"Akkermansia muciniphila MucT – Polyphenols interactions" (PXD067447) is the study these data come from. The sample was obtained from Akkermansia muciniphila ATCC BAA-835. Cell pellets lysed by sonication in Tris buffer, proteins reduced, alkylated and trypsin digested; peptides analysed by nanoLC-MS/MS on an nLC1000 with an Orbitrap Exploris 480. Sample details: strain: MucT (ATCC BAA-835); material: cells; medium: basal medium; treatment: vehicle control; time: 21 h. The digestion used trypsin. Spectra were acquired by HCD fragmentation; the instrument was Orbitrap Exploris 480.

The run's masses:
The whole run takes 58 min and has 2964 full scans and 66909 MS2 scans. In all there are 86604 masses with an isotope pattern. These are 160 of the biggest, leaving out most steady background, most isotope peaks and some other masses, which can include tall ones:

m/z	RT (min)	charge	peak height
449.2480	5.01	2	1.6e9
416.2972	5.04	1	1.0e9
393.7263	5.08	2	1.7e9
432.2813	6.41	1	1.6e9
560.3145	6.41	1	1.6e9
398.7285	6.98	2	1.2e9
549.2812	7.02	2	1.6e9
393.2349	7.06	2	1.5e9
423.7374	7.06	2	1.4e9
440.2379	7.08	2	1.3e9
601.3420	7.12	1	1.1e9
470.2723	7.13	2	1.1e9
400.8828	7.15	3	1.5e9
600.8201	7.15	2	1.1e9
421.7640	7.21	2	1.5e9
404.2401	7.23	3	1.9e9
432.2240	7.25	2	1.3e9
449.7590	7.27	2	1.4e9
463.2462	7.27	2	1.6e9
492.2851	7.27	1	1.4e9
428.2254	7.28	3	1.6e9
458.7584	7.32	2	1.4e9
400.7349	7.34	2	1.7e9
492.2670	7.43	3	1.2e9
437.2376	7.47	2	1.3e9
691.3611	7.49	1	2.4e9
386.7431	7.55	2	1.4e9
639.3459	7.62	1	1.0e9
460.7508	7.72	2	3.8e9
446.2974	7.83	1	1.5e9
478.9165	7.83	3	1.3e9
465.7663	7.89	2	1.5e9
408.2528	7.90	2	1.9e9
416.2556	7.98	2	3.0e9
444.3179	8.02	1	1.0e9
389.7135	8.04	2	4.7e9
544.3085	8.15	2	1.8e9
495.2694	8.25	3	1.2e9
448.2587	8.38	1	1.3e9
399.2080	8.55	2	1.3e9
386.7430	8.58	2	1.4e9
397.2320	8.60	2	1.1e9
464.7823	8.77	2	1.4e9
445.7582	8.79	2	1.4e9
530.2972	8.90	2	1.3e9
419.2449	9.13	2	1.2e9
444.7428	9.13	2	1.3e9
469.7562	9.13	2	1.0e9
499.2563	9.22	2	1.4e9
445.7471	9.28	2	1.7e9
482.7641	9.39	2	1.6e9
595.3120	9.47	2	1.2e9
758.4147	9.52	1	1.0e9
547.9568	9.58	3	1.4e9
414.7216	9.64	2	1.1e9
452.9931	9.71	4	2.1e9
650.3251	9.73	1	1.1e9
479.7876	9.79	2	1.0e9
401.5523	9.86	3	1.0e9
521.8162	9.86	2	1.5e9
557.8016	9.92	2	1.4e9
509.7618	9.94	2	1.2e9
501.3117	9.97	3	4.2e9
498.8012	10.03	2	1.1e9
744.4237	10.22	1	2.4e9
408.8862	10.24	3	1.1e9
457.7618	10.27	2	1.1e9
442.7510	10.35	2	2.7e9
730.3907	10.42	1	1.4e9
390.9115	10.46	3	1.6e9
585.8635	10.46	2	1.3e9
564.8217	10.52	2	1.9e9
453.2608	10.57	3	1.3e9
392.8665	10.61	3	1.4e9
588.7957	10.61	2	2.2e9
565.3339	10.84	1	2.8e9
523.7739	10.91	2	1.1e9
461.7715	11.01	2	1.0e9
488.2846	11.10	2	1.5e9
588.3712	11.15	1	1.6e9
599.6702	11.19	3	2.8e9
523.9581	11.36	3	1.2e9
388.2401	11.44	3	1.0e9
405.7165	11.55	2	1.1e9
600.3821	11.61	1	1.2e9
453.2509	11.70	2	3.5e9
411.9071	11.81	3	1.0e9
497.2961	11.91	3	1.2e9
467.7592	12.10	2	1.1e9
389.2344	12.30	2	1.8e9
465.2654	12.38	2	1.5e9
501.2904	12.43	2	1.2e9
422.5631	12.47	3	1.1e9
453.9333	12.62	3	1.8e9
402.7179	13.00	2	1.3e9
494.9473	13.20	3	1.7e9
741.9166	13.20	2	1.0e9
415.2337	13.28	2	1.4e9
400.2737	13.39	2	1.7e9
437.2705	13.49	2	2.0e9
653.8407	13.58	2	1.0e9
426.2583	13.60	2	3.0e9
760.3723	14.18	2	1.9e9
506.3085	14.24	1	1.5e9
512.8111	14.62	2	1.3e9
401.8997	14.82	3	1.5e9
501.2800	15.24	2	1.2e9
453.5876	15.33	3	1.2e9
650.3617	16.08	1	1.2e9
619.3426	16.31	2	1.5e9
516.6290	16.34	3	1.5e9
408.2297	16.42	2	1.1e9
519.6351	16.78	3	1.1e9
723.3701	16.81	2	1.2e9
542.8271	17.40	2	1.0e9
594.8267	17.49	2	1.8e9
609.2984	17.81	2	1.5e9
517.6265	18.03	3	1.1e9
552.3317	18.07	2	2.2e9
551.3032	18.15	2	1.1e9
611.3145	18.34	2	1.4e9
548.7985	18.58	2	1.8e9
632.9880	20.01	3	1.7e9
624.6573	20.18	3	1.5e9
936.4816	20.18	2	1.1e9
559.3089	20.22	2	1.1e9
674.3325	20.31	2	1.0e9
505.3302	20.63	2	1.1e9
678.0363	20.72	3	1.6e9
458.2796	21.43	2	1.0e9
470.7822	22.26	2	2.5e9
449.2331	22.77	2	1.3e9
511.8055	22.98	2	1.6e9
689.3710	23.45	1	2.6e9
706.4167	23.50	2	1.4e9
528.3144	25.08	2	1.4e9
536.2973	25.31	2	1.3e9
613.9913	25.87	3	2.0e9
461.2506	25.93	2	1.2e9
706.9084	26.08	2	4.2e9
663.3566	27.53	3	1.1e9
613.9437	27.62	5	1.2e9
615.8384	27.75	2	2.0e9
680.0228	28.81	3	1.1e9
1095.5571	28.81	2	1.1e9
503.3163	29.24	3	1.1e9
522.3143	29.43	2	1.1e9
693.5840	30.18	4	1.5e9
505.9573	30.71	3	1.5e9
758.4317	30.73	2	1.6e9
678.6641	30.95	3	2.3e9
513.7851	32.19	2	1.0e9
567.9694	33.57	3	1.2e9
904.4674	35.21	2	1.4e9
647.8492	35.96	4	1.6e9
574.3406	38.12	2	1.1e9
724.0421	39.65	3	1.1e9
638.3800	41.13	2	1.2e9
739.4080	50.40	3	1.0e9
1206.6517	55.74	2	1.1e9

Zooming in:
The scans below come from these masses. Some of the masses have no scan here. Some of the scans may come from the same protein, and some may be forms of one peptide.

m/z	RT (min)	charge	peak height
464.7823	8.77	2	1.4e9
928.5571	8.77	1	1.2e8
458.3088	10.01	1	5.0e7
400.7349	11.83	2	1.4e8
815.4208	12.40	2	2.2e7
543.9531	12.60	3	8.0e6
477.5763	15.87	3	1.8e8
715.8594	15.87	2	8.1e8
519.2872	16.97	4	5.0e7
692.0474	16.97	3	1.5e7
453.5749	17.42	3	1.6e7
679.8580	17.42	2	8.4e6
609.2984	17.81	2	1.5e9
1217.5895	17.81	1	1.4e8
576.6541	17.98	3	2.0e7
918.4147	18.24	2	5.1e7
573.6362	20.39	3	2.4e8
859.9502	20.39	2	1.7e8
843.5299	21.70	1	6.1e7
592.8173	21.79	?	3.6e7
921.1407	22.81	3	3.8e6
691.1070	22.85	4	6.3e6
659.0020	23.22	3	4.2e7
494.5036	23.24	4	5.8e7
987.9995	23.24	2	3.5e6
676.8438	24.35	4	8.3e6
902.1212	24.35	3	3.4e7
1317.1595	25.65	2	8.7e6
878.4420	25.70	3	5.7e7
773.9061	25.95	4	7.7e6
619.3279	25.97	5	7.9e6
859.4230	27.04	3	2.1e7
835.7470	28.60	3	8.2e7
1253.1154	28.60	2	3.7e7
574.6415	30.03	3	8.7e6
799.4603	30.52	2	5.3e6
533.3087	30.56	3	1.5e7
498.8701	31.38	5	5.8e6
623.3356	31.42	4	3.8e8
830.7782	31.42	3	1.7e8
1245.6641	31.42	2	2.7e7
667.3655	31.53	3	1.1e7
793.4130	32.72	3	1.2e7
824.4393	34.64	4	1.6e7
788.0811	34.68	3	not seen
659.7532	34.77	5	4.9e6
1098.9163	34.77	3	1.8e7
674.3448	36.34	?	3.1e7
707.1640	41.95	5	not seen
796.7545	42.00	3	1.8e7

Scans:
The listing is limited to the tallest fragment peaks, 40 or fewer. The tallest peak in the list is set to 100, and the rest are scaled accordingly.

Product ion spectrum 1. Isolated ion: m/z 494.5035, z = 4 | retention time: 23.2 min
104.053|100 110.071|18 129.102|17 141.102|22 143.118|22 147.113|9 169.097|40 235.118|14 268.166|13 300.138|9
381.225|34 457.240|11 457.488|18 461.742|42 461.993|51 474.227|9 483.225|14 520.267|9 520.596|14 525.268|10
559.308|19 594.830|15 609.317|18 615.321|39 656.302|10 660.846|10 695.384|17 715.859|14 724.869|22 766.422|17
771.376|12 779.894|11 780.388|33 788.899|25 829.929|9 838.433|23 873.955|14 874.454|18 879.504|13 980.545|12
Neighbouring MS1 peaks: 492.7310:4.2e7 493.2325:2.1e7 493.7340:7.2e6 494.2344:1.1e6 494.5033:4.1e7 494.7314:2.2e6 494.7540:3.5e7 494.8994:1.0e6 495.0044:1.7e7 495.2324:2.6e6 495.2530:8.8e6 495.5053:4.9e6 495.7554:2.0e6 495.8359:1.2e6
Proposed sequence: MPAVQEMAHTLAGKEPHK - 0.99
From: Chaperone protein DnaK (dnaK, B2UKV6)
Peak annotations:
mz,ion
104.053,Imm-M
461.993,y17^4 M+1
461.742,y17^4
169.097,PA internal
615.321,y17^3
381.225,y3
780.388,y14-17^2
788.899,y14^2
838.433,y15^2
724.869,y13^2
141.102,PA-28 internal
559.308,y10^2
110.071,Imm-H
874.454,y16^2 M+1
766.422,y7
695.384,y6
129.102,y1-18
594.830,y11^2
235.118,PH internal
715.859,y13-18^2
873.955,y16^2
268.166,PAV internal
879.504,y8
980.545,y9
779.894,y14-18^2
525.268,PAVQE internal
656.302,b6
300.138,b3
147.113,y1

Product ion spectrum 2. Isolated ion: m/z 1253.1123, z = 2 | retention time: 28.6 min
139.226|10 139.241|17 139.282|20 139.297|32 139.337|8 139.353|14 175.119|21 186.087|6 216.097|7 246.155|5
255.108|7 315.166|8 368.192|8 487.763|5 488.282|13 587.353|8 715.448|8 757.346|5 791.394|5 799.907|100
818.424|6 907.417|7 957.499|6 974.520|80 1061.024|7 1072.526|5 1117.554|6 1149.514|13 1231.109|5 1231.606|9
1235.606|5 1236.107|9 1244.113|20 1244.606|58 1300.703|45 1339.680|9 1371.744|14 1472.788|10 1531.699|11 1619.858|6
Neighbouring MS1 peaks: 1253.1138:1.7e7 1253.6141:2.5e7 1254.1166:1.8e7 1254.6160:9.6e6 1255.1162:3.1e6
Proposed sequence: SQVFSTAADNQPAVDIRICQGER - 0.90
From: Chaperone protein DnaK (dnaK, B2UKV6)
Peak annotations:
mz,ion
799.907,y14^2
974.520,y8
1244.606,parent-17^2
175.119,y1
1244.113,parent-18^2
1149.514,b11
1531.699,b15
1339.680,y12-17
315.166,b3
216.097,b2
907.417,b9
186.087,QG internal
1072.526,y9-17
791.394,y14-17^2

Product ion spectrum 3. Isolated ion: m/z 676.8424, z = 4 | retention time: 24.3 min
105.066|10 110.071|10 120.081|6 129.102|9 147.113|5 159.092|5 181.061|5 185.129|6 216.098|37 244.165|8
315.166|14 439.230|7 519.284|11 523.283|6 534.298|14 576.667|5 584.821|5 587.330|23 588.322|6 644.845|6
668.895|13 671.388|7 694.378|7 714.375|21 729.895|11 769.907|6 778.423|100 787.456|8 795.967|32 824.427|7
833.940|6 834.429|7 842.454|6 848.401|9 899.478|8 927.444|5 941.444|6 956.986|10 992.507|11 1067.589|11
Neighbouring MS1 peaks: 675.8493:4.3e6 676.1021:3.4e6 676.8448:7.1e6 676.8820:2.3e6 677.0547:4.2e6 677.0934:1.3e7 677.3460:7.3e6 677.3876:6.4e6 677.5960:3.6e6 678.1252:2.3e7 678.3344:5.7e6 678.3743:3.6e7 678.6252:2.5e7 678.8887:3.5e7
Against scan 2, this peptide measures about 199.13 Da heavier. Recurring here: scan 2's b2 and b3. Moved by the same mass, divided by the ion's charge: that scan's y14^2 to 899.478 (y15^2 here).
Proposed sequence: SQVFSTAADNQPAVDIRIC(pam)QGERK - 0.65; else other - 0.35
From: Chaperone protein DnaK (dnaK, B2UKV6), if the peptide is right
Peak annotations:
mz,ion
778.423,y13^2
216.098,b2
587.330,y9^2
315.166,b3
519.284,y13^3
729.895,y12^2
992.507,y17^2
956.986,y16^2
129.102,y1-18
899.478,y15^2
694.378,y11^2
644.845,y10^2
120.081,Imm-F
833.940,y14-17^2
769.907,y13-17^2
842.454,y14^2
147.113,y1

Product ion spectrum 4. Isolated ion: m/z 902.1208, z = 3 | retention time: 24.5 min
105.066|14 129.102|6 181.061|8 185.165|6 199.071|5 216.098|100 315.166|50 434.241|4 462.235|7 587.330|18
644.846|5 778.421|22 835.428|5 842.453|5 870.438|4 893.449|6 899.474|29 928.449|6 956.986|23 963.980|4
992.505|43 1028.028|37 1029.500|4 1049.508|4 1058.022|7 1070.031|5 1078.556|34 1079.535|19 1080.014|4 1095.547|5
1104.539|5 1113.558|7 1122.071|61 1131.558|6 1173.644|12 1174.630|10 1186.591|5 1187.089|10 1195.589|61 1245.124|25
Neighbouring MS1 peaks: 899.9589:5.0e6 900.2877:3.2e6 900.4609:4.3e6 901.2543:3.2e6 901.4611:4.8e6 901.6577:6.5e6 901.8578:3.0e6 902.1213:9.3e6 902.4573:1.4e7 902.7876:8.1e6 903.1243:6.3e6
Relative to scan 2, this peptide measures about 199.13 Da heavier. The peaks in common include that scan's b2 and b3. Moved by the same mass, divided by the ion's charge: scan 2's y8 to 1173.644 (y9 here), y14^2 to 899.474 (y15^2 here).
Proposed sequence: SQVFSTAADNQPAVDIRIC(pam)QGERK - 0.65; else other - 0.35
From: Chaperone protein DnaK (dnaK, B2UKV6), if the peptide is right
Peak annotations:
mz,ion
216.098,b2
1122.071,y20^2
1195.589,y21^2
315.166,b3
992.505,y17^2
1028.028,y18^2
1078.556,y19^2
899.474,y15^2
1245.124,y22^2
956.986,y16^2
778.421,y13^2
587.330,y9^2
1173.644,y9
1187.089,y21-17^2
1113.558,y20-17^2
462.235,b4
129.102,y1-18
644.846,y10^2
1186.591,y21-18^2
842.453,y14^2
1070.031,y19-17^2
199.071,b2-17
434.241,a4

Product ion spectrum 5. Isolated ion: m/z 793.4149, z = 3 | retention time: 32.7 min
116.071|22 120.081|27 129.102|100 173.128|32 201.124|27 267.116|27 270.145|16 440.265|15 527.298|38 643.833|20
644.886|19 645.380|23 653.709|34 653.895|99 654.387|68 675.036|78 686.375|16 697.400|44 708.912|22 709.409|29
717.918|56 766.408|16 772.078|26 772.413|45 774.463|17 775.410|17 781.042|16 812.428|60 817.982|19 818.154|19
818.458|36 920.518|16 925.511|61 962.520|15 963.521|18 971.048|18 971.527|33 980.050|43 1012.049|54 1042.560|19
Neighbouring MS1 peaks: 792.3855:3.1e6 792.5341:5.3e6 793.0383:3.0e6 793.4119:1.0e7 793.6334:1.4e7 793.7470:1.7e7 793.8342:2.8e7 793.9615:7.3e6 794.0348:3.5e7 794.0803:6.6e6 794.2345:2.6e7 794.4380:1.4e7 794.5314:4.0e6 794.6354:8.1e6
Proposed sequence: M(ox)FEDNKLLGNFKLDGISPAPR - 0.90
From: Chaperone protein DnaK (dnaK, B2UKV6)
Peak annotations:
mz,ion
925.511,y9
812.428,y8
772.413,parent-64^3 M+1
697.400,y7
527.298,y5
120.081,Imm-F
267.116,a2
772.078,parent-64^3
1042.560,y19^2
686.375,y13^2
920.518,y17^2
440.265,y4

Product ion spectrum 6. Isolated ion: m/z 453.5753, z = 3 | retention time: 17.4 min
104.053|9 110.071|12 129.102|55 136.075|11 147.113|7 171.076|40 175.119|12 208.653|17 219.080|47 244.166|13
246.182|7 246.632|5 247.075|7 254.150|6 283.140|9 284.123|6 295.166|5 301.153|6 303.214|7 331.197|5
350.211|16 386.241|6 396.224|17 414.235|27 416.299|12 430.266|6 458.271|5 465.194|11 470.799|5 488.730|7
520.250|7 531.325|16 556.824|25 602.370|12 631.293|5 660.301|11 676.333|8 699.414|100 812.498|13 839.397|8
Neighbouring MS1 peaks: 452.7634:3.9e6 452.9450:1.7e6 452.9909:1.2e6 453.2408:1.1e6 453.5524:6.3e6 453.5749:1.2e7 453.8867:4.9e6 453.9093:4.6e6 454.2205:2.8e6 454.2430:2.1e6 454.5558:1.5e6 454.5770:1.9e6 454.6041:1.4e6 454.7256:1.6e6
Proposed sequence: DMGDKLPADLKR - 0.50; else DMGDKIPADLKR - 0.50
I/L variants: identical fragment masses.
From: Chaperone protein DnaK (dnaK, B2UKV6)
Peak annotations, taking the likeliest candidate:
mz,ion
699.414,y6
219.080,a2
414.235,GDKL internal
556.824,y10^2
208.653,y3^2
350.211,y6^2
531.325,y4
812.498,y7
416.299,y3
175.119,y1
660.301,b6
104.053,Imm-M
303.214,y2
247.075,b2
301.153,GDK internal
284.123,PAD internal
470.799,y8^2

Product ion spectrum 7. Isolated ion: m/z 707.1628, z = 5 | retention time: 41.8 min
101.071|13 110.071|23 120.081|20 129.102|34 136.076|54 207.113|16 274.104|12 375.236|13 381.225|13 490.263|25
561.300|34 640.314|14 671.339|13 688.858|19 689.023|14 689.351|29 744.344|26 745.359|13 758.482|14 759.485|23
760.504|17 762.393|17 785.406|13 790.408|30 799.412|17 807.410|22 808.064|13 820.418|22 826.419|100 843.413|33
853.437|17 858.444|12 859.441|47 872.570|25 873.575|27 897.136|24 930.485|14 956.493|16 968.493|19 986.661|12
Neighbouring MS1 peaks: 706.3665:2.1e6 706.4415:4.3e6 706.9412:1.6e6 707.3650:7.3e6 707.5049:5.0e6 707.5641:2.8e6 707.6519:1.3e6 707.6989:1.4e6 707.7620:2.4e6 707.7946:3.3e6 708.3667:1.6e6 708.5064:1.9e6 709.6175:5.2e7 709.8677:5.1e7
Proposed sequence: TGDIDELVLVGGMTRMPAVQEMAHTLAGKEPHK - 0.60; else other - 0.40
From: Chaperone protein DnaK (dnaK, B2UKV6), if the peptide is right
Peak annotations:
mz,ion
826.419,y23^3
859.441,y24^3
129.102,y1-18
843.413,b8
744.344,b7
897.136,y25^3
110.071,Imm-H
807.410,y22^3
956.493,b9
101.071,Imm-Q
381.225,y3
274.104,b3

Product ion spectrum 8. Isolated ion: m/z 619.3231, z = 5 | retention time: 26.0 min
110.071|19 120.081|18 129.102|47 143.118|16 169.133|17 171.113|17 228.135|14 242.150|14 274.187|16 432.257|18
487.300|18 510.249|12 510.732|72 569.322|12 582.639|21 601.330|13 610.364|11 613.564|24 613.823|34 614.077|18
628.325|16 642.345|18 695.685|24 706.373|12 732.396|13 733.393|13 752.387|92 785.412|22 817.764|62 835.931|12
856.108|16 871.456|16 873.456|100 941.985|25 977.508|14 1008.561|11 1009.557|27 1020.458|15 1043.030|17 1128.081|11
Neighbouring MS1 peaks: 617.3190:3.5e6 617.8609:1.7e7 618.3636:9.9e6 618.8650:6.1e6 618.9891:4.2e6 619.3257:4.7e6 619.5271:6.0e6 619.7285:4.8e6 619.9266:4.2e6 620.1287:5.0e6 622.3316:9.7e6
Proposed sequence: IGIAATDPVGIMAHPVETIHRHQTDGISR - 0.90
From: Putative pre-16S rRNA nuclease (Amuc_1191, B2URD1)
Peak annotations:
mz,ion
873.456,y15^2
752.387,y20^3
817.764,y22^3
941.985,y16^2
695.685,y18^3
785.412,y21^3
582.639,y15^3
110.071,Imm-H
642.345,b7
432.257,y4
1043.030,y18^2
171.113,b2
856.108,y23^3
628.325,y16^3
143.118,a2
242.150,GIA internal
977.508,y17^2
1008.561,b11
1128.081,y20^2

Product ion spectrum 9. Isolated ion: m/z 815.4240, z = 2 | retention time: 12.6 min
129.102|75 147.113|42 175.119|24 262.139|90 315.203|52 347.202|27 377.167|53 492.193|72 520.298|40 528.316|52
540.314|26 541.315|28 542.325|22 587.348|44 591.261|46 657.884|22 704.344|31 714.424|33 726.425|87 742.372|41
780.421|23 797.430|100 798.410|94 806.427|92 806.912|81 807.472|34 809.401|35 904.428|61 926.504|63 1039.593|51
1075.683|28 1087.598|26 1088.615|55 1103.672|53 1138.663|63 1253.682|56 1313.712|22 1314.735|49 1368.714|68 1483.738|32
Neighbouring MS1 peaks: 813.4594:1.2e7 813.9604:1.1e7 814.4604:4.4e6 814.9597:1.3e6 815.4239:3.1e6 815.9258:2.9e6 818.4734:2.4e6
Proposed sequence: AKGRVVDAEIVDDDK - 0.99
From: Chaperone protein DnaK (dnaK, B2UKV6)
Peak annotations:
mz,ion
806.427,parent-18^2
262.139,y2
726.425,b7
806.912,parent-17^2
129.102,y1-18
492.193,y4
1368.714,b13
926.504,b9
1138.663,b11
904.428,y8
1253.682,b12
377.167,y3
1039.593,b10
591.261,y5
147.113,y1
742.372,b14^2
520.298,b10^2
1483.738,b14
704.344,y6

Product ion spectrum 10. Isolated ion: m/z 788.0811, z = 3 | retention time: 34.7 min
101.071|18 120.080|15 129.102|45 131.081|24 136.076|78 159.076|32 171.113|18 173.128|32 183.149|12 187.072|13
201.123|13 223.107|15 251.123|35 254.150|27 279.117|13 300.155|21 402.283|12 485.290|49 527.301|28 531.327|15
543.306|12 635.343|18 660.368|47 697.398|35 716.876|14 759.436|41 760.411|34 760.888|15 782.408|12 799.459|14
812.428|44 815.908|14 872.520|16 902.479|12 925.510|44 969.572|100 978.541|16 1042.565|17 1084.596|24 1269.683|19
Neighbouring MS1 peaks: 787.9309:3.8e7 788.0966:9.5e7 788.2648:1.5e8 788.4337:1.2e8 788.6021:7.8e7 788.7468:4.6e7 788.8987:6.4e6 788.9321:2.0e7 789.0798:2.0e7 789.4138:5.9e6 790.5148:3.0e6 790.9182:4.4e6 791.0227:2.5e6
Relative to scan 5, this peptide measures about 16.00 Da lighter. Recurring here: scan 5's y5, y7, y8, y9 and y19^2.
Proposed sequence: MFEDNKLLGNFKLDGISPAPR - 0.90
From: Chaperone protein DnaK (dnaK, B2UKV6)
Peak annotations:
mz,ion
925.510,y9
812.428,y8
251.123,a2
697.398,y7
527.301,y5
1042.565,y19^2
120.080,Imm-F
799.459,y15^2
279.117,b2
782.408,parent-17^3

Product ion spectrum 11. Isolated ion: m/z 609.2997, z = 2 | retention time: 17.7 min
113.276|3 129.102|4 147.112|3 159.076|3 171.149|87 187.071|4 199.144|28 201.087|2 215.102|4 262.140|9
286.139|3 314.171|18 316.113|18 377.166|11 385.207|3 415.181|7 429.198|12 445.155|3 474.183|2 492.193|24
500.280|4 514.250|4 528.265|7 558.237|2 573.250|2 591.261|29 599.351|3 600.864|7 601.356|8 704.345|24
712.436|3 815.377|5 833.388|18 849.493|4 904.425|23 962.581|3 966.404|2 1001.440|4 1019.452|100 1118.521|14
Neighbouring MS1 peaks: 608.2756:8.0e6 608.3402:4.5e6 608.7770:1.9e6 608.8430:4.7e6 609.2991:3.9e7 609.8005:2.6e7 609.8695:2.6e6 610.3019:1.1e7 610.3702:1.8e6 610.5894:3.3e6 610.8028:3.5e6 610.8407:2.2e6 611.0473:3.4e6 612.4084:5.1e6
Against scan 9, the neutral mass is about 412.25 Da lighter. Recurring here: scan 9's y1, y2, y3, y4, y5, y6 and y8. Moved by the same mass: scan 9's b7 to 314.171 (b3 here), b9 to 514.250 (b5 here).
Proposed sequence: VVDAEIVDDDK - 0.99
From: Chaperone protein DnaK (dnaK, B2UKV6)
Peak annotations:
mz,ion
1019.452,y9
171.149,a2
591.261,y5
199.144,b2
704.345,y6
492.193,y4
904.425,y8
314.171,b3
833.388,y7
316.113,DAE internal
1118.521,y10
429.198,DAEI internal
377.166,y3
262.140,y2
415.181,VDAE internal
815.377,y7-18
187.071,DA internal
1001.440,y9-18
215.102,VD internal
129.102,y1-18
514.250,b5
385.207,b4
147.112,y1
445.155,VDDD internal
286.139,VDA internal
159.076,DA-28 internal
573.250,y5-18
201.087,AE internal
474.183,y4-18

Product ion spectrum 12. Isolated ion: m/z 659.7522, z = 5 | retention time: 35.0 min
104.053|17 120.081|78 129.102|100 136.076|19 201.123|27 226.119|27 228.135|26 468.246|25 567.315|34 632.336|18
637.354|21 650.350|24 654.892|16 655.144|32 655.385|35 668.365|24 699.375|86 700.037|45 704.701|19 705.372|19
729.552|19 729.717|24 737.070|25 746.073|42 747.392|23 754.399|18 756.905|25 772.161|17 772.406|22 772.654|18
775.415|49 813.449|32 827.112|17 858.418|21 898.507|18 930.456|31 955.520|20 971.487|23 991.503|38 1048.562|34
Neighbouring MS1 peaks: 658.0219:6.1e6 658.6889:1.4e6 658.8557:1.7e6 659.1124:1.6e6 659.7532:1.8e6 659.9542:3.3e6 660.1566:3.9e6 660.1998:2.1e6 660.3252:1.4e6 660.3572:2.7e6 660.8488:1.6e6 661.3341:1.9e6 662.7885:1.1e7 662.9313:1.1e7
Proposed sequence: GVPQIEVTFDIDANGILHVSAKDKGTGKEQK - 0.90
From: Chaperone protein DnaK (dnaK, B2UKV6)
Peak annotations:
mz,ion
129.102,a2
699.375,y20^3
120.081,Imm-F
775.415,y22^3
1048.562,y20^2
567.315,PQIEV internal
813.449,y15^2
201.123,VT internal
226.119,PQ internal
737.070,y21^3
756.905,y14^2
468.246,PQIE internal
668.365,PQIEVT internal
747.392,y7
637.354,y18^3
955.520,y18^2
898.507,y17^2

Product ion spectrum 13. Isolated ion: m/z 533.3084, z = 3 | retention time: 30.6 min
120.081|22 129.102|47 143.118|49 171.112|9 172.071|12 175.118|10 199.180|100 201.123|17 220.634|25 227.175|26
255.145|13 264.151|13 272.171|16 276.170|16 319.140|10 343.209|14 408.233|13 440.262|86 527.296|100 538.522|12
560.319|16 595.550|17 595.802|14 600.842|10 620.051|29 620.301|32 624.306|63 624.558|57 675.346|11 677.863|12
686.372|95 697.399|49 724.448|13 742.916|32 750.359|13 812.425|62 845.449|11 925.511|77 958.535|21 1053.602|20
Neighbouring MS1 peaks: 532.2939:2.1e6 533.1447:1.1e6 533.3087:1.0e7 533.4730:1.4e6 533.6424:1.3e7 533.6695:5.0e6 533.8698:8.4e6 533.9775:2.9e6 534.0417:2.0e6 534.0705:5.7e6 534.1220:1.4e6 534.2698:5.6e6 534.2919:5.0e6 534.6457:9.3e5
Against scan 10, the neutral mass is about 764.32 Da lighter. Recurring here: that scan's y5, y7, y8 and y9.
Proposed sequence: LLGNFKLDGISPAPR - 0.99
From: Chaperone protein DnaK (dnaK, B2UKV6)
Peak annotations:
mz,ion
199.180,a2
527.296,y5
686.372,y13^2
440.262,y4
925.511,y9
812.425,y8
697.399,y7
143.118,LG-28 internal
742.916,y14^2
227.175,b2
220.634,y4^2
120.081,Imm-F
958.535,b9
1053.602,y10
201.123,IS internal
276.170,FK internal
272.171,y2
343.209,y3
264.151,y5^2
255.145,y2-17
172.071,GN internal
677.863,y13-17^2
319.140,GNF internal
600.842,y11^2
175.118,y1
171.112,LG internal

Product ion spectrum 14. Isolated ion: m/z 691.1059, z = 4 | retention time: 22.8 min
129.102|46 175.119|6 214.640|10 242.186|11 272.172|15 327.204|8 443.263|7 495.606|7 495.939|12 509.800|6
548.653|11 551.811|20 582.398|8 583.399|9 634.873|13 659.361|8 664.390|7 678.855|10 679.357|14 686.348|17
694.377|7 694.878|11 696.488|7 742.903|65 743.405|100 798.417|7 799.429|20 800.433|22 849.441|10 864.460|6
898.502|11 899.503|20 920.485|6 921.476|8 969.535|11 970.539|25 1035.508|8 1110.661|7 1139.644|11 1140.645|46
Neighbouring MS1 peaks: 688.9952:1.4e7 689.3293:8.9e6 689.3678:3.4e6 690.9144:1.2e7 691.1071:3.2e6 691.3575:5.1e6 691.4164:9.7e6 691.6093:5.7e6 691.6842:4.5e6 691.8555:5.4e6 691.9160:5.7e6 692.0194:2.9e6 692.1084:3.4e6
Proposed sequence: KSQVFSTAADNQPAVDIRICQGERK - 0.90
From: Chaperone protein DnaK (dnaK, B2UKV6)
Peak annotations:
mz,ion
743.405,y13^2 M+1
742.903,y13^2
129.102,y1-18
551.811,y9^2
495.939,y13^3 M+1
694.878,y12^2 M+1
849.441,b8
1035.508,b10
659.361,b6-18
921.476,y16^2
694.377,y12^2
443.263,b4
495.606,y13^3
798.417,y14-17^2
920.485,b9
Apparently also in the isolation window: LKGLAVISTPEPR (2+), giving y1 175.119, b2 242.186, y2 272.172, b6 582.398, y6 686.348, y7 799.429, y8 898.502, y9 969.535, y11 1139.644

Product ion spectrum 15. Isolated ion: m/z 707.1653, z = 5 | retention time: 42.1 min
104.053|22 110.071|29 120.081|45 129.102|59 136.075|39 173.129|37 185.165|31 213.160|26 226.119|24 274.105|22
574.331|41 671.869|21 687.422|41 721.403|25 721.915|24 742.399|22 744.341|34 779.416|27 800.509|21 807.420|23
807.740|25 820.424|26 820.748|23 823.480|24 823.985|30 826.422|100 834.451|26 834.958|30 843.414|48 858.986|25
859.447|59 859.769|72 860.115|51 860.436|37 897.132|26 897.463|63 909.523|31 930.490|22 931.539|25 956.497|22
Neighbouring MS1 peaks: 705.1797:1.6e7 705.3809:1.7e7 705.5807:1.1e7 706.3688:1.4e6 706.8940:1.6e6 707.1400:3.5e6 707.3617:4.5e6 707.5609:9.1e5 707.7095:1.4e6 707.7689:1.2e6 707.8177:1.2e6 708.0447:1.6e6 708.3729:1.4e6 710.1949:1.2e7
Proposed sequence: TGDIDELVLVGGMTRMPAVQEMAHTLAGKEPHK - 0.60; else other - 0.40
From: Chaperone protein DnaK (dnaK, B2UKV6), if the peptide is right
Peak annotations:
mz,ion
826.422,y23^3
897.463,y25^3 M+1
859.447,y24^3
129.102,y1-18
843.414,b8
744.341,b7
110.071,Imm-H
779.416,b15^2
897.132,y25^3
807.420,y22^3
104.053,Imm-M
956.497,b9
274.105,b3

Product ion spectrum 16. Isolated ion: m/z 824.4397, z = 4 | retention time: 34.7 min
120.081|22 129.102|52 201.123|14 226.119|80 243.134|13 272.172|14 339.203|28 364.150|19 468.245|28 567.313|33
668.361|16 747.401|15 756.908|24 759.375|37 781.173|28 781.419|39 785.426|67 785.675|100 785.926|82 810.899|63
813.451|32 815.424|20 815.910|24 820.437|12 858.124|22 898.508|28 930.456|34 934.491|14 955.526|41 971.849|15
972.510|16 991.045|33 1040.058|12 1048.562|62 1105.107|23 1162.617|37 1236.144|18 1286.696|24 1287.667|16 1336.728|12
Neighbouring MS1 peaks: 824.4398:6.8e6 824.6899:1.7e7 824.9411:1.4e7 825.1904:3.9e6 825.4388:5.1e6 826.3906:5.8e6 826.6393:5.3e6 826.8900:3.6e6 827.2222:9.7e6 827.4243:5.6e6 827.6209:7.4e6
The same neutral mass as scan 12, in a different charge state and at about the same time. The peaks in common include scan 12's y7, y14^2, y15^2, y17^2, y18^2 and y20^2.
Proposed sequence: GVPQIEVTFDIDANGILHVSAKDKGTGKEQK - 0.90
From: Chaperone protein DnaK (dnaK, B2UKV6)
Peak annotations:
mz,ion
1048.562,y20^2
129.102,a2
955.526,y18^2
1162.617,y22^2
567.313,PQIEV internal
991.045,y19^2
813.451,y15^2
898.508,y17^2
468.245,PQIE internal
339.203,PQI internal
756.908,y14^2
1105.107,y21^2
120.081,Imm-F
858.124,y24^3
364.150,TFD internal
1236.144,y23^2
972.510,y9-18
668.361,PQIEVT internal
971.849,y27^3
747.401,y7
1040.058,y20-17^2

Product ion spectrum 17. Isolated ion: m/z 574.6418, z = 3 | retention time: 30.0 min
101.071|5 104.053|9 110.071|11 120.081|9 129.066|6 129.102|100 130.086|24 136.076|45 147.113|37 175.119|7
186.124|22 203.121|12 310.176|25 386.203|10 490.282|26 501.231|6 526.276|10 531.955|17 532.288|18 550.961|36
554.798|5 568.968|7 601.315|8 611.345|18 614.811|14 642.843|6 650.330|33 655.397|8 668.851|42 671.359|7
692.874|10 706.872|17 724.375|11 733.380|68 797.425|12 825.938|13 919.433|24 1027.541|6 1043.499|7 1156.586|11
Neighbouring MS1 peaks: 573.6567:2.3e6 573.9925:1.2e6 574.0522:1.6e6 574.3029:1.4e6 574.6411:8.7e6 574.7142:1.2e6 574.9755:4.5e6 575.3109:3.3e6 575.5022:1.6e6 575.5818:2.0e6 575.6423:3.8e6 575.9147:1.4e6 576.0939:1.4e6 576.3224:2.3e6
Proposed sequence: AGKEDLESRLEALYK - 0.99
From: Chaperone protein DnaK (dnaK, B2UKV6)
Peak annotations:
mz,ion
129.102,y1-18
733.380,y12^2
136.076,Imm-Y
147.113,y1
550.961,y14^3
650.330,b12^2
490.282,y8^2
310.176,y2
130.086,y1-17
186.124,GK internal
532.288,y13^3 M+1
611.345,y10^2
531.955,y13^3
706.872,b13^2
614.811,b11^2
825.938,y14^2
797.425,y13^2
724.375,y12-18^2
386.203,b4
120.081,b3-18^2
568.968,parent-17^3
501.231,b5
129.066,b2
554.798,y9^2
101.071,a2

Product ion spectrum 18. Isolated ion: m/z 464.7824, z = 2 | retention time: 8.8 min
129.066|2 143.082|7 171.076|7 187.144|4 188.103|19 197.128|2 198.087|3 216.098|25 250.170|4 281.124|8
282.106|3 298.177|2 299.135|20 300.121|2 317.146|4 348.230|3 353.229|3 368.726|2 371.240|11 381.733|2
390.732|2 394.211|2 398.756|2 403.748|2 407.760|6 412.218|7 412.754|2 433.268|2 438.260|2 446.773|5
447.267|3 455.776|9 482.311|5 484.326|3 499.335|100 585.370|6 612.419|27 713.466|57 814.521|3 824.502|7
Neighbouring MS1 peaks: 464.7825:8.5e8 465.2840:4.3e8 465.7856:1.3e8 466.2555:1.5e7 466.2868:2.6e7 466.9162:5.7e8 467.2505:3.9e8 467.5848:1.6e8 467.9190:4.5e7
Proposed sequence: NTTIPVRK - 0.99
From: Chaperone protein DnaK (dnaK, B2UKV6)
Peak annotations:
mz,ion
499.335,y4
713.466,y6
612.419,y5
216.098,b2
299.135,b3-18
188.103,a2
455.776,parent-18^2
412.218,b4-18
407.760,y7^2
482.311,y4-17
317.146,b3
250.170,y4^2
198.087,b2-18
814.521,y7
348.230,y6-18^2
353.229,PVR internal
197.128,PV internal
300.121,b3-17
398.756,y7-18^2

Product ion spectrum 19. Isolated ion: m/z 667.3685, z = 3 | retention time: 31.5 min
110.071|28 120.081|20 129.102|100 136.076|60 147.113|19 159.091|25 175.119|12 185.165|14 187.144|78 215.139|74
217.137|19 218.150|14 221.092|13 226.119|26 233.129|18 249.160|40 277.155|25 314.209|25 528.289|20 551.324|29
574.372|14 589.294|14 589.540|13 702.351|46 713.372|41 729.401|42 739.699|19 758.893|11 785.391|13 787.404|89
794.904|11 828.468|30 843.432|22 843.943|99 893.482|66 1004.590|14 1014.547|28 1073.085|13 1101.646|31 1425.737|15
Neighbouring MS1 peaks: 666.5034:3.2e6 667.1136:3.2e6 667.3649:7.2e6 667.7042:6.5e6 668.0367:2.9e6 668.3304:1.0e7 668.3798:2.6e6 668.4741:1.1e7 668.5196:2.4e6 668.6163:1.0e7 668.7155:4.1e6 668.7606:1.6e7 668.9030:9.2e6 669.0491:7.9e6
Proposed sequence: TLVLGLPVRMDGTEGTAAAK - 0.65; else TLVLGIPVRMDGTEGTAAAK - 0.25
I/L variants: identical fragment masses.
From: Putative pre-16S rRNA nuclease (Amuc_1191, B2URD1)
Peak annotations, taking the likeliest candidate:
mz,ion
129.102,y1-18
843.943,y17^2
787.404,y16^2
187.144,a2
215.139,b2
893.482,y18^2
702.351,y14^2
314.209,b3
147.113,y1
218.150,y2
758.893,y15^2

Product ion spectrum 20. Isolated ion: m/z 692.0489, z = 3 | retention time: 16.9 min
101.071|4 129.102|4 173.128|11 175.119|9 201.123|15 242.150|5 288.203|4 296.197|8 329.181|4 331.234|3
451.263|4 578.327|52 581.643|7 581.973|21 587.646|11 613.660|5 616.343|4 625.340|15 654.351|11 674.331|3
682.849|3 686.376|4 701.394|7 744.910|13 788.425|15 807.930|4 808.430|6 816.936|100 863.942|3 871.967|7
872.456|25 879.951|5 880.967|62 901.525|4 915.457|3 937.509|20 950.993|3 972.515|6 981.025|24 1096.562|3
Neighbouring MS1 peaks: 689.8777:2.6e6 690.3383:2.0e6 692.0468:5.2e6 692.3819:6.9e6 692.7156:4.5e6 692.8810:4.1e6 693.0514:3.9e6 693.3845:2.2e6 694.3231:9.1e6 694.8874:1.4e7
Proposed sequence: ISIQGSSGLSKDEIERAKR - 0.99
From: Chaperone protein DnaK (dnaK, B2UKV6)
Peak annotations:
mz,ion
816.936,y15^2
880.967,y16^2
872.456,y16-17^2
981.025,y18^2
937.509,y17^2
625.340,y17^3
788.425,y14^2
201.123,b2
744.910,y13^2
173.128,a2
587.646,y16^3
654.351,y18^3
175.119,y1
296.197,b3-18
871.967,y16-18^2
701.394,y12^2
808.430,y15-17^2
972.515,y18-17^2
242.150,IQ internal
616.343,y10^2
901.525,y7
451.263,y7^2
807.930,y15-18^2
101.071,Imm-Q
686.376,parent-17^3
329.181,SIQ internal

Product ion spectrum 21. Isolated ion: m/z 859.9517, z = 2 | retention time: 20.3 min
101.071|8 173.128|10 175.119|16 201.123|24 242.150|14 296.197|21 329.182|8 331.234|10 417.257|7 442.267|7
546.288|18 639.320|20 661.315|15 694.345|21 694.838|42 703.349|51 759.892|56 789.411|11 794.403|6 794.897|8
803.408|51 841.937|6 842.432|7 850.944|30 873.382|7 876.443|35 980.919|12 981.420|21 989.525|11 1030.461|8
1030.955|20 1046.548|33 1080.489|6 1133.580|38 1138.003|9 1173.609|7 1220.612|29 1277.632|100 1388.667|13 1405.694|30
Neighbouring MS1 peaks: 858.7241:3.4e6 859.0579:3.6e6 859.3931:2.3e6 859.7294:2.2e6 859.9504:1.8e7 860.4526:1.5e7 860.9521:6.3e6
Against scan 20, the neutral mass is about 355.24 Da lighter. Shared peaks include scan 20's b2 and y1. Moved by the same mass, divided by the ion's charge: that scan's y7 to 546.288 (y4 here), y15^2 to 639.320 (y12^2 here), y16^2 to 703.349 (y13^2 here), y17^2 to 759.892 (y14^2 here), y18^2 to 803.408 (y15^2 here).
Proposed sequence: ISIQGSSGLSKDEIER - 0.99
From: Chaperone protein DnaK (dnaK, B2UKV6)
Peak annotations:
mz,ion
1277.632,y12
759.892,y14^2
803.408,y15^2
703.349,y13^2
694.838,y13-17^2
1133.580,y10
876.443,y7
1046.548,y9
850.944,parent-18^2
1405.694,y13
1220.612,y11
201.123,b2
296.197,b3-18
694.345,y13-18^2
639.320,y12^2
546.288,y4
175.119,y1
661.315,y5
242.150,IQ internal
1388.667,y13-17
789.411,y6
989.525,y8
173.128,a2
329.182,SIQ internal
794.897,y15-17^2
101.071,Imm-Q
442.267,b4
1173.609,b12
794.403,y15-18^2

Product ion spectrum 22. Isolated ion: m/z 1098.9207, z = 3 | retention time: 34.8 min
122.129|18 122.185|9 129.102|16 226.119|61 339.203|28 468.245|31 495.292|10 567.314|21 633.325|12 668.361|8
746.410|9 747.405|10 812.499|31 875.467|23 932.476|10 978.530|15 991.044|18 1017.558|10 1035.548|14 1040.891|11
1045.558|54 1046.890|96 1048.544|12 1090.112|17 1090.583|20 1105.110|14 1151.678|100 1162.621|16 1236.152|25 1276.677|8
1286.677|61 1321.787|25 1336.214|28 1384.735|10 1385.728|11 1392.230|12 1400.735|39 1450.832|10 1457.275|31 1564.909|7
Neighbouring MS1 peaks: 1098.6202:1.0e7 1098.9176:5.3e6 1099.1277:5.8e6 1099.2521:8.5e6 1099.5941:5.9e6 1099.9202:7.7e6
Same neutral mass as scan 16, at another charge and at about the same time. The peaks in common include that scan's y7, y19^2, y21^2, y22^2 and y23^2.
Proposed sequence: GVPQIEVTFDIDANGILHVSAKDKGTGKEQK - 0.90
From: Chaperone protein DnaK (dnaK, B2UKV6)
Peak annotations:
mz,ion
1046.890,y29^3
1286.677,y24^2
1400.735,y26^2
468.245,PQIE internal
1457.275,y27^2
1336.214,y25^2
339.203,PQI internal
1236.152,y23^2
567.314,PQIEV internal
991.044,y19^2
1162.621,y22^2
129.102,a2
1105.110,y21^2
1392.230,y26-17^2
495.292,b5
747.405,y7
1276.677,y12
668.361,PQIEVT internal
Apparently also in the isolation window: KIFEDLEGLPEIPEKVALR (2+), giving b5 633.325, b6 746.410, y7 812.499, b8 932.476, b9 1045.558, y10 1151.678, y12 1321.787, b12 1384.735, y13 1450.832

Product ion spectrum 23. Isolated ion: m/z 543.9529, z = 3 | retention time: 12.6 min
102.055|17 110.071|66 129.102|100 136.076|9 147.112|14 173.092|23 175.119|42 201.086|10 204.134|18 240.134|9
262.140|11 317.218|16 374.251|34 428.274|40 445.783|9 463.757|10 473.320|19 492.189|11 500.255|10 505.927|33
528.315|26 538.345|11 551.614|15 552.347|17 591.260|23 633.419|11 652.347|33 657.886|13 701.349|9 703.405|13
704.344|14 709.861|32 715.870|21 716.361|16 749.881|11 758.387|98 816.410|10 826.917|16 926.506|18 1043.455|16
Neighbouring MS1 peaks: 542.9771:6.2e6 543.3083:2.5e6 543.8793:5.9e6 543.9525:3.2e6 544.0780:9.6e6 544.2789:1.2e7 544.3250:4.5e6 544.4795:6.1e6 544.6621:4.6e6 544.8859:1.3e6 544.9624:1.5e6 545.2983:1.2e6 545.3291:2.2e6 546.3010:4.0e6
The same neutral mass as scan 9, at another charge and at about the same time. Shared peaks include scan 9's b9, y1, y2, y4, y5 and y6.
Proposed sequence: AKGRVVDAEIVDDDK - 0.90
From: Chaperone protein DnaK (dnaK, B2UKV6)
Peak annotations:
mz,ion
129.102,y1-18
591.260,y5
926.506,b9
102.055,Imm-E
147.112,y1
704.344,y6
262.140,y2
492.189,y4
463.757,b9^2
240.134,b3-17

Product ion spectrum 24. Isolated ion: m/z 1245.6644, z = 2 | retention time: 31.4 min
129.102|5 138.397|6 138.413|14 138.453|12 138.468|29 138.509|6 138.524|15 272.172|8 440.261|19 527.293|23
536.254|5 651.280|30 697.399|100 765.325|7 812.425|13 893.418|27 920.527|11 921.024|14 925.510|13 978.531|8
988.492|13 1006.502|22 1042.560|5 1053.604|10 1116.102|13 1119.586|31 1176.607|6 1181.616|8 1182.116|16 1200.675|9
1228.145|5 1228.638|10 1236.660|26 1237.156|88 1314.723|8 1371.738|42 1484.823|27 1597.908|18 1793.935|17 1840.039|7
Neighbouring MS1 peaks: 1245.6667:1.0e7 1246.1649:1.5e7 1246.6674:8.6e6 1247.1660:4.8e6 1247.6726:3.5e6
Compared with scan 10, the neutral mass is about 128.09 Da heavier. Recurring here: scan 10's y5, y7, y8, y9 and y19^2.
Proposed sequence: KMFEDNKLLGNFKLDGISPAPR - 0.99
From: Chaperone protein DnaK (dnaK, B2UKV6)
Peak annotations:
mz,ion
697.399,y7
1237.156,parent-17^2
1371.738,y13
1119.586,b9
651.280,b5
893.418,b7
1484.823,y14
1236.660,parent-18^2
527.293,y5
1006.502,b8
440.261,y4
1597.908,y15
1793.935,b15
1182.116,y21^2 M+1
921.024,y17^2 M+1
925.510,y9
988.492,b8-18
1116.102,y20^2
812.425,y8
920.527,y17^2
1053.604,y10
1200.675,y11
272.172,y2
1314.723,y12
1181.616,y21^2
1840.039,y17
765.325,b6
1176.607,b10
536.254,b4
1042.560,y19^2

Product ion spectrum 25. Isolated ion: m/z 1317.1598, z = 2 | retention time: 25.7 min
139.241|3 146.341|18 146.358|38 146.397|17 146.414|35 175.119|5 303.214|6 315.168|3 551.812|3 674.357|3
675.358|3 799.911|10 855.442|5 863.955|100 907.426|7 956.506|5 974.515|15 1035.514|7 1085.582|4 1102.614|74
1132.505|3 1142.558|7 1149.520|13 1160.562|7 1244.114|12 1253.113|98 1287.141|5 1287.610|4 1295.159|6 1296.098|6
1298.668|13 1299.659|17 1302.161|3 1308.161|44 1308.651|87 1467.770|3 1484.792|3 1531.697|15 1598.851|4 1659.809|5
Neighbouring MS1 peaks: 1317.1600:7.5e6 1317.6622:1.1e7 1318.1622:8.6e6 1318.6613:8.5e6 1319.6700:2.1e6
Relative to scan 2, this peptide measures about 128.09 Da heavier. Recurring here: that scan's b3, b9, b11 and b15. Shifted by that mass, divided by the ion's charge: that scan's y1 to 303.214 (y2 here), y8 to 1102.614 (y9 here), y14^2 to 863.955 (y15^2 here).
Proposed sequence: SQVFSTAADNQPAVDIRICQGERK - 0.90
From: Chaperone protein DnaK (dnaK, B2UKV6)
Peak annotations:
mz,ion
863.955,y15^2
1308.651,parent-17^2
1102.614,y9
1308.161,parent-18^2
1299.659,y11-17
1531.697,b15
1149.520,b11
1244.114,b23^2
907.426,b9
303.214,y2
855.442,y15-17^2
1085.582,y9-17
1467.770,y13-17
1484.792,y13
1132.505,b11-17
315.168,b3

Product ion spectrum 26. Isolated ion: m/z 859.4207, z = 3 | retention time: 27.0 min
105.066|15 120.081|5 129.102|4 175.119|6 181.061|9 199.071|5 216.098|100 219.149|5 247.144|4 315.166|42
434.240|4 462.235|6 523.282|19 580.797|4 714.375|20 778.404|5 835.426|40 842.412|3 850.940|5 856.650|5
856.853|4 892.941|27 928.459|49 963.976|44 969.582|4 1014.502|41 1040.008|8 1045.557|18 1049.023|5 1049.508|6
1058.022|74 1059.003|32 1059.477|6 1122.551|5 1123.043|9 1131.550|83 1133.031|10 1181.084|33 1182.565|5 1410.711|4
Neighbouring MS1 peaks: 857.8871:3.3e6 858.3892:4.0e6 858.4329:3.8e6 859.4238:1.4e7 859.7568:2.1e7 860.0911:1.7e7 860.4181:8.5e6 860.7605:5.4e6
Against scan 2, the neutral mass is about 71.03 Da heavier. Recurring here: that scan's b2, b3 and y1. Moved by the same mass, divided by the ion's charge: that scan's y8 to 1045.557, y14^2 to 835.426.
Proposed sequence: SQVFSTAADNQPAVDIRIC(pam)QGER - 0.65; else other - 0.35
From: Chaperone protein DnaK (dnaK, B2UKV6), if the peptide is right
Peak annotations:
mz,ion
216.098,b2
1131.550,y20^2
1058.022,y19^2
928.459,y16^2
963.976,y17^2
315.166,b3
1014.502,y18^2
835.426,y14^2
1181.084,y21^2
892.941,y15^2
714.375,y12^2
523.282,y8^2
1045.557,y8
1123.043,y20-17^2
462.235,b4
175.119,y1
1049.508,y19-17^2
1122.551,y20-18^2
778.404,y13^2
199.071,b2-17
120.081,Imm-F
219.149,VF-28 internal
1410.711,y12-17
580.797,y9^2
247.144,VF internal
434.240,a4

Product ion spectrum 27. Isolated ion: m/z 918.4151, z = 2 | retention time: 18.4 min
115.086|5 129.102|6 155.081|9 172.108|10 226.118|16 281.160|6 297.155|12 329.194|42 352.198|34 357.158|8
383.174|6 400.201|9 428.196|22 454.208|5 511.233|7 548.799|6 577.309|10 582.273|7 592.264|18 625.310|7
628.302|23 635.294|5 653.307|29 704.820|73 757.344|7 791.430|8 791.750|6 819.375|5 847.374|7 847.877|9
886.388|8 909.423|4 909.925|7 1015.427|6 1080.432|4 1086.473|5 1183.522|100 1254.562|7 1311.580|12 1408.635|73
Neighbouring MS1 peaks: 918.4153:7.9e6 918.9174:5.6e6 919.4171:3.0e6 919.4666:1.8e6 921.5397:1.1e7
Proposed sequence: AAGPMPGAPAEEEPSDGPR - 0.99
From: Chaperone protein DnaK (dnaK, B2UKV6)
Peak annotations:
mz,ion
1183.522,y11
1408.635,y14
704.820,y14^2
329.194,y3
653.307,b8
628.302,y6
428.196,b5
592.264,y11^2
226.118,AGP internal
1311.580,y13
297.155,b4
172.108,a3
400.201,a5
847.877,y17^2 M+1
155.081,GP internal
357.158,AGPM internal
886.388,y8
1254.562,y12
847.374,y17^2
625.310,a8
757.344,y7
582.273,b7
1015.427,y9
383.174,GPMP internal
635.294,b8-18
1086.473,y10
454.208,PMPGA internal
115.086,a2

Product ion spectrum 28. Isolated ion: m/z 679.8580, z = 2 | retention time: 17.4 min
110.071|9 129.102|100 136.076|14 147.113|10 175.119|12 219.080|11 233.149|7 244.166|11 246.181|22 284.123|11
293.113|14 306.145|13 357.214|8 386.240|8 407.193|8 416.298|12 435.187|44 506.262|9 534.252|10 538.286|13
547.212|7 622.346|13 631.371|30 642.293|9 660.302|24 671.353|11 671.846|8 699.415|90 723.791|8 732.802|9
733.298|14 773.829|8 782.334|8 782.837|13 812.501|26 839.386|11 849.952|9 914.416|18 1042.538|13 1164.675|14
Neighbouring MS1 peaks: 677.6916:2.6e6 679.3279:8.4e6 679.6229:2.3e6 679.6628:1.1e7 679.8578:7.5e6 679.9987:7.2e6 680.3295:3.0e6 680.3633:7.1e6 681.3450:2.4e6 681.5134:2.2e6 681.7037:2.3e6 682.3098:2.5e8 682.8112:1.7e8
Proposed sequence: DMGDKLPADLKR - 0.45; else DMGDKIPADLKR - 0.45
I/L variants: identical fragment masses.
From: Chaperone protein DnaK (dnaK, B2UKV6)
Peak annotations, taking the likeliest candidate:
mz,ion
699.415,y6
812.501,y7
660.302,b6
622.346,y11^2
416.298,y3
175.119,y1
219.080,a2
284.123,PAD internal
642.293,b6-18
357.214,DKL internal
547.212,b5

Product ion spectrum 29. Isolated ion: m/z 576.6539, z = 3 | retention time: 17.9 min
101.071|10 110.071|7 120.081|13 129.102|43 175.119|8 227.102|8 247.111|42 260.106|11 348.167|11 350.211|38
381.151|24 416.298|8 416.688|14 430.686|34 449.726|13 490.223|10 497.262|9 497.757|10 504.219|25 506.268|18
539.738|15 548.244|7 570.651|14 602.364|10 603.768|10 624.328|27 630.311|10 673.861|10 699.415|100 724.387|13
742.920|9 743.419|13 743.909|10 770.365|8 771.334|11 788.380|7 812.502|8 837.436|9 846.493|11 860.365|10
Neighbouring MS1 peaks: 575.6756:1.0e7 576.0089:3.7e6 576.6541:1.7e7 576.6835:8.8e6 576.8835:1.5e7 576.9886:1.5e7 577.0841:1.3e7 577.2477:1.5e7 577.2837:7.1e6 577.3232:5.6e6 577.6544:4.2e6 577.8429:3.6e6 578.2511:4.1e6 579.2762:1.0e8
Proposed sequence: QLKDMGDKLPADLKR - 0.45; else QLKDMGDKIPADLKR - 0.45
I/L variants: identical fragment masses.
From: Chaperone protein DnaK (dnaK, B2UKV6)
Peak annotations, taking the likeliest candidate:
mz,ion
699.415,y6
350.211,y6^2
506.268,b9-18^2
570.651,parent-18^3
449.726,b8-18^2
771.334,b7-17
743.909,y13^2
101.071,a1
602.364,y5
416.298,y3
175.119,y1
812.502,y7

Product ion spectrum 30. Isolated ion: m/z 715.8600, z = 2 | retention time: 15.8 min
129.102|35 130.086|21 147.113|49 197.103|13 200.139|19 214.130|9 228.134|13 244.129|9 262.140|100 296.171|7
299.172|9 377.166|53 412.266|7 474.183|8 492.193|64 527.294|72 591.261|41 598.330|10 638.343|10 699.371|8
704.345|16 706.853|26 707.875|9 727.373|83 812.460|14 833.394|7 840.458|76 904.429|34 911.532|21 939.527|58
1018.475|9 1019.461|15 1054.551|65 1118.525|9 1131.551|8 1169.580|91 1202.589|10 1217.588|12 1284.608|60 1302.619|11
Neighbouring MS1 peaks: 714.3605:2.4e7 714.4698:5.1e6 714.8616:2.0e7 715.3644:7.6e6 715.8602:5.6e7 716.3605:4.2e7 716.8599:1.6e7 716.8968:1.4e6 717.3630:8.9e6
Relative to scan 9, the neutral mass is about 199.13 Da lighter. The peaks in common include scan 9's y1, y2, y3, y4, y5, y6 and y8. Moved by the same mass: scan 9's b7 to 527.294 (b5 here), b9 to 727.373 (b7 here), b10 to 840.458 (b8 here), b11 to 939.527 (b9 here), b12 to 1054.551 (b10 here).
Proposed sequence: GRVVDAEIVDDDK - 0.99
From: Chaperone protein DnaK (dnaK, B2UKV6)
Peak annotations:
mz,ion
262.140,y2
1169.580,b11
727.373,b7
840.458,b8
527.294,b5
1054.551,b10
492.193,y4
1284.608,b12
939.527,b9
377.166,y3
147.113,y1
591.261,y5
129.102,y1-18
904.429,y8
706.853,parent-18^2
911.532,a9
130.086,y1-17
704.345,y6
1019.461,y9
812.460,a8
197.103,b2-17
1217.588,y11
598.330,b6
244.129,y2-18
1118.525,y10
214.130,b2
474.183,y4-18
412.266,b4
296.171,b3-17
833.394,y7

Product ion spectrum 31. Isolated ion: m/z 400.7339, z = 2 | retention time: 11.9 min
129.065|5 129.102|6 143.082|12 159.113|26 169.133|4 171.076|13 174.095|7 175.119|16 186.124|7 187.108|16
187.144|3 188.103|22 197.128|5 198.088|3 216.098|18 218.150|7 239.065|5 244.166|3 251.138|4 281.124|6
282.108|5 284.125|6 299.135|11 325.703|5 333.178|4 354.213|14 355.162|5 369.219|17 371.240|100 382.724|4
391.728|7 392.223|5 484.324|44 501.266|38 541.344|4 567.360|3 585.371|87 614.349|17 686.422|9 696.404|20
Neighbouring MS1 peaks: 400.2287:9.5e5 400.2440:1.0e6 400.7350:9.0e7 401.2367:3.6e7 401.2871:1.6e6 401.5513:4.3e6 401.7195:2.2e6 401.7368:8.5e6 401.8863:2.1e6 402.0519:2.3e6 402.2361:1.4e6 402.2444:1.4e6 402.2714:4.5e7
Compared with scan 18, this peptide measures about 128.10 Da lighter. The peaks in common include that scan's b2. Moved by the same mass: scan 18's y4 to 371.240 (y3 here), y5 to 484.324 (y4 here), y6 to 585.371 (y5 here), y7 to 686.422 (y6 here).
Proposed sequence: NTTIPVR - 0.99
From: Chaperone protein DnaK (dnaK, B2UKV6)
Peak annotations:
mz,ion
371.240,y3
585.371,y5
484.324,y4
188.103,a2
216.098,b2
175.119,y1
354.213,y3-17
299.135,b3-18
686.422,y6
391.728,parent-18^2
392.223,parent-17^2
197.128,PV internal
169.133,PV-28 internal
198.088,b2-18
567.360,y5-18

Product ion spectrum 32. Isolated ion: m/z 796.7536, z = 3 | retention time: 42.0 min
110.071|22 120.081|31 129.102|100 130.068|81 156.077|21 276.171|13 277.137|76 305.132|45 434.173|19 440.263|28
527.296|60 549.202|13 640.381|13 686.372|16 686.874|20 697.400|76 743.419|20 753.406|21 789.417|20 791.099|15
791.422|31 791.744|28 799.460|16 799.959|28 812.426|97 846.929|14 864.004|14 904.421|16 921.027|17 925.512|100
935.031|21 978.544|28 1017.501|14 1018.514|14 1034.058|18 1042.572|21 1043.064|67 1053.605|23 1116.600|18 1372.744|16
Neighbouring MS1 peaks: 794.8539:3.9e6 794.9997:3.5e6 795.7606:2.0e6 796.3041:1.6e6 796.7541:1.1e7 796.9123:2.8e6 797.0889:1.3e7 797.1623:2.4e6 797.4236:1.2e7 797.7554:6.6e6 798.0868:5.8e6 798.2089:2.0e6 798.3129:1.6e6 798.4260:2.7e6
Relative to scan 10, this peptide measures about 26.02 Da heavier. The peaks in common include that scan's y5, y7, y8, y9, y15^2 and y19^2. Shifted by that mass: scan 10's b2 to 305.132.
Proposed sequence: (+26)-MFEDNKLLGNFKLDGISPAPR - 0.85; else other - 0.15
From: Chaperone protein DnaK (dnaK, B2UKV6)
Peak annotations:
mz,ion
925.512,y9
812.426,y8
130.068,a1
277.137,a2
697.400,y7
527.296,y5
305.132,b2
120.081,Imm-F
440.263,y4
799.959,y15^2 M+1
1053.605,y10
1042.572,y19^2
686.874,y13^2 M+1
434.173,b3
1034.058,y19-17^2
799.460,y15^2
904.421,b7
686.372,y13^2
1017.501,b8
549.202,b4
276.171,FK internal
640.381,y6

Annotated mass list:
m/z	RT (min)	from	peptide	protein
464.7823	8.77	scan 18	NTTIPVRK	dnaK
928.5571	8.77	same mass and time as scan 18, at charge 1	NTTIPVRK	dnaK
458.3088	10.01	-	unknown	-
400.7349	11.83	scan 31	NTTIPVR	dnaK
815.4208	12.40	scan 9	AKGRVVDAEIVDDDK	dnaK
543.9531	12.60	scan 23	AKGRVVDAEIVDDDK	dnaK
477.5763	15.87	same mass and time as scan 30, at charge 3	GRVVDAEIVDDDK	dnaK
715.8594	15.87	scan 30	GRVVDAEIVDDDK	dnaK
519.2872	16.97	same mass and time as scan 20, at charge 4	ISIQGSSGLSKDEIERAKR	dnaK
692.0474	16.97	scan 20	ISIQGSSGLSKDEIERAKR	dnaK
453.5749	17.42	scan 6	DMGDKLPADLKR (I or L uncertain)	dnaK
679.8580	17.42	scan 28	DMGDKLPADLKR (I or L uncertain)	dnaK
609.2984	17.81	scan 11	VVDAEIVDDDK	dnaK
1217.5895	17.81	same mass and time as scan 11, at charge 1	VVDAEIVDDDK	dnaK
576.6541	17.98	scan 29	QLKDMGDKLPADLKR (I or L uncertain)	dnaK
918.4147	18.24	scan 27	AAGPMPGAPAEEEPSDGPR	dnaK
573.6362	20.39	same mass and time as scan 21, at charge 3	ISIQGSSGLSKDEIER	dnaK
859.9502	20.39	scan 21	ISIQGSSGLSKDEIER	dnaK
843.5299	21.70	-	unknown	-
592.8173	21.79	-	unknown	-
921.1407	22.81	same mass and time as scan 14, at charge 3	KSQVFSTAADNQPAVDIRICQGERK	dnaK
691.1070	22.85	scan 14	KSQVFSTAADNQPAVDIRICQGERK	dnaK
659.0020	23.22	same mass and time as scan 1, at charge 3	MPAVQEMAHTLAGKEPHK	dnaK
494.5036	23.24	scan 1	MPAVQEMAHTLAGKEPHK	dnaK
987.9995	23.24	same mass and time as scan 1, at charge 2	MPAVQEMAHTLAGKEPHK	dnaK
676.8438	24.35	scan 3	SQVFSTAADNQPAVDIRIC(pam)QGERK (uncertain)	dnaK, if the peptide is right
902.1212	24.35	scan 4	SQVFSTAADNQPAVDIRIC(pam)QGERK (uncertain)	dnaK, if the peptide is right
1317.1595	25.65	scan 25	SQVFSTAADNQPAVDIRICQGERK	dnaK
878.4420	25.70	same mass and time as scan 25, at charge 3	SQVFSTAADNQPAVDIRICQGERK	dnaK
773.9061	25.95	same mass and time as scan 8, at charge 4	IGIAATDPVGIMAHPVETIHRHQTDGISR	Putative pre-16S rRNA nuclease (B2URD1)
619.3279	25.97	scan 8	IGIAATDPVGIMAHPVETIHRHQTDGISR	Putative pre-16S rRNA nuclease (B2URD1)
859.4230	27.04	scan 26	SQVFSTAADNQPAVDIRIC(pam)QGER (uncertain)	dnaK, if the peptide is right
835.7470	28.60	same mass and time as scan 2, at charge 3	SQVFSTAADNQPAVDIRICQGER	dnaK
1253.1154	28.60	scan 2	SQVFSTAADNQPAVDIRICQGER	dnaK
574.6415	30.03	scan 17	AGKEDLESRLEALYK	dnaK
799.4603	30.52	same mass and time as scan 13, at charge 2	LLGNFKLDGISPAPR	dnaK
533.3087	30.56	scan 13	LLGNFKLDGISPAPR	dnaK
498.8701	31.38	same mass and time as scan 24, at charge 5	KMFEDNKLLGNFKLDGISPAPR	dnaK
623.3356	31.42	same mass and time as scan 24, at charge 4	KMFEDNKLLGNFKLDGISPAPR	dnaK
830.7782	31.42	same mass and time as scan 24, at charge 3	KMFEDNKLLGNFKLDGISPAPR	dnaK
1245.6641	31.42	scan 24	KMFEDNKLLGNFKLDGISPAPR	dnaK
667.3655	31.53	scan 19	TLVLGLPVRMDGTEGTAAAK (I or L uncertain)	Putative pre-16S rRNA nuclease (B2URD1)
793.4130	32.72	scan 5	M(ox)FEDNKLLGNFKLDGISPAPR	dnaK
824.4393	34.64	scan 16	GVPQIEVTFDIDANGILHVSAKDKGTGKEQK	dnaK
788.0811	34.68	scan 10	MFEDNKLLGNFKLDGISPAPR	dnaK
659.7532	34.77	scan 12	GVPQIEVTFDIDANGILHVSAKDKGTGKEQK	dnaK
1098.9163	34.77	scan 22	GVPQIEVTFDIDANGILHVSAKDKGTGKEQK	dnaK
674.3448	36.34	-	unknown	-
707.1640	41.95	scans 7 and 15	TGDIDELVLVGGMTRMPAVQEMAHTLAGKEPHK (uncertain)	dnaK, if the peptide is right
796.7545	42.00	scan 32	(+26)-MFEDNKLLGNFKLDGISPAPR	dnaK

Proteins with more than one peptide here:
- Scans 1, 2, 5, 6, 9, 10, 11, 12, 13, 14, 16, 17, 18, 20, 21, 22, 23, 24, 25, 27, 28, 29, 30, 31 and 32: 19 peptides of Chaperone protein DnaK (dnaK, B2UKV6). These scans cover residues 343-360, 412-514, 546-560, 583-597, 608-626 and 628-642 of its 642 residues. Scans 3, 4, 7, 15 and 26 may belong here too.
- Scans 8 and 19: 2 peptides of Putative pre-16S rRNA nuclease (Amuc_1191, B2URD1). These scans cover residues 17-45 and 57-76 of its 141 residues.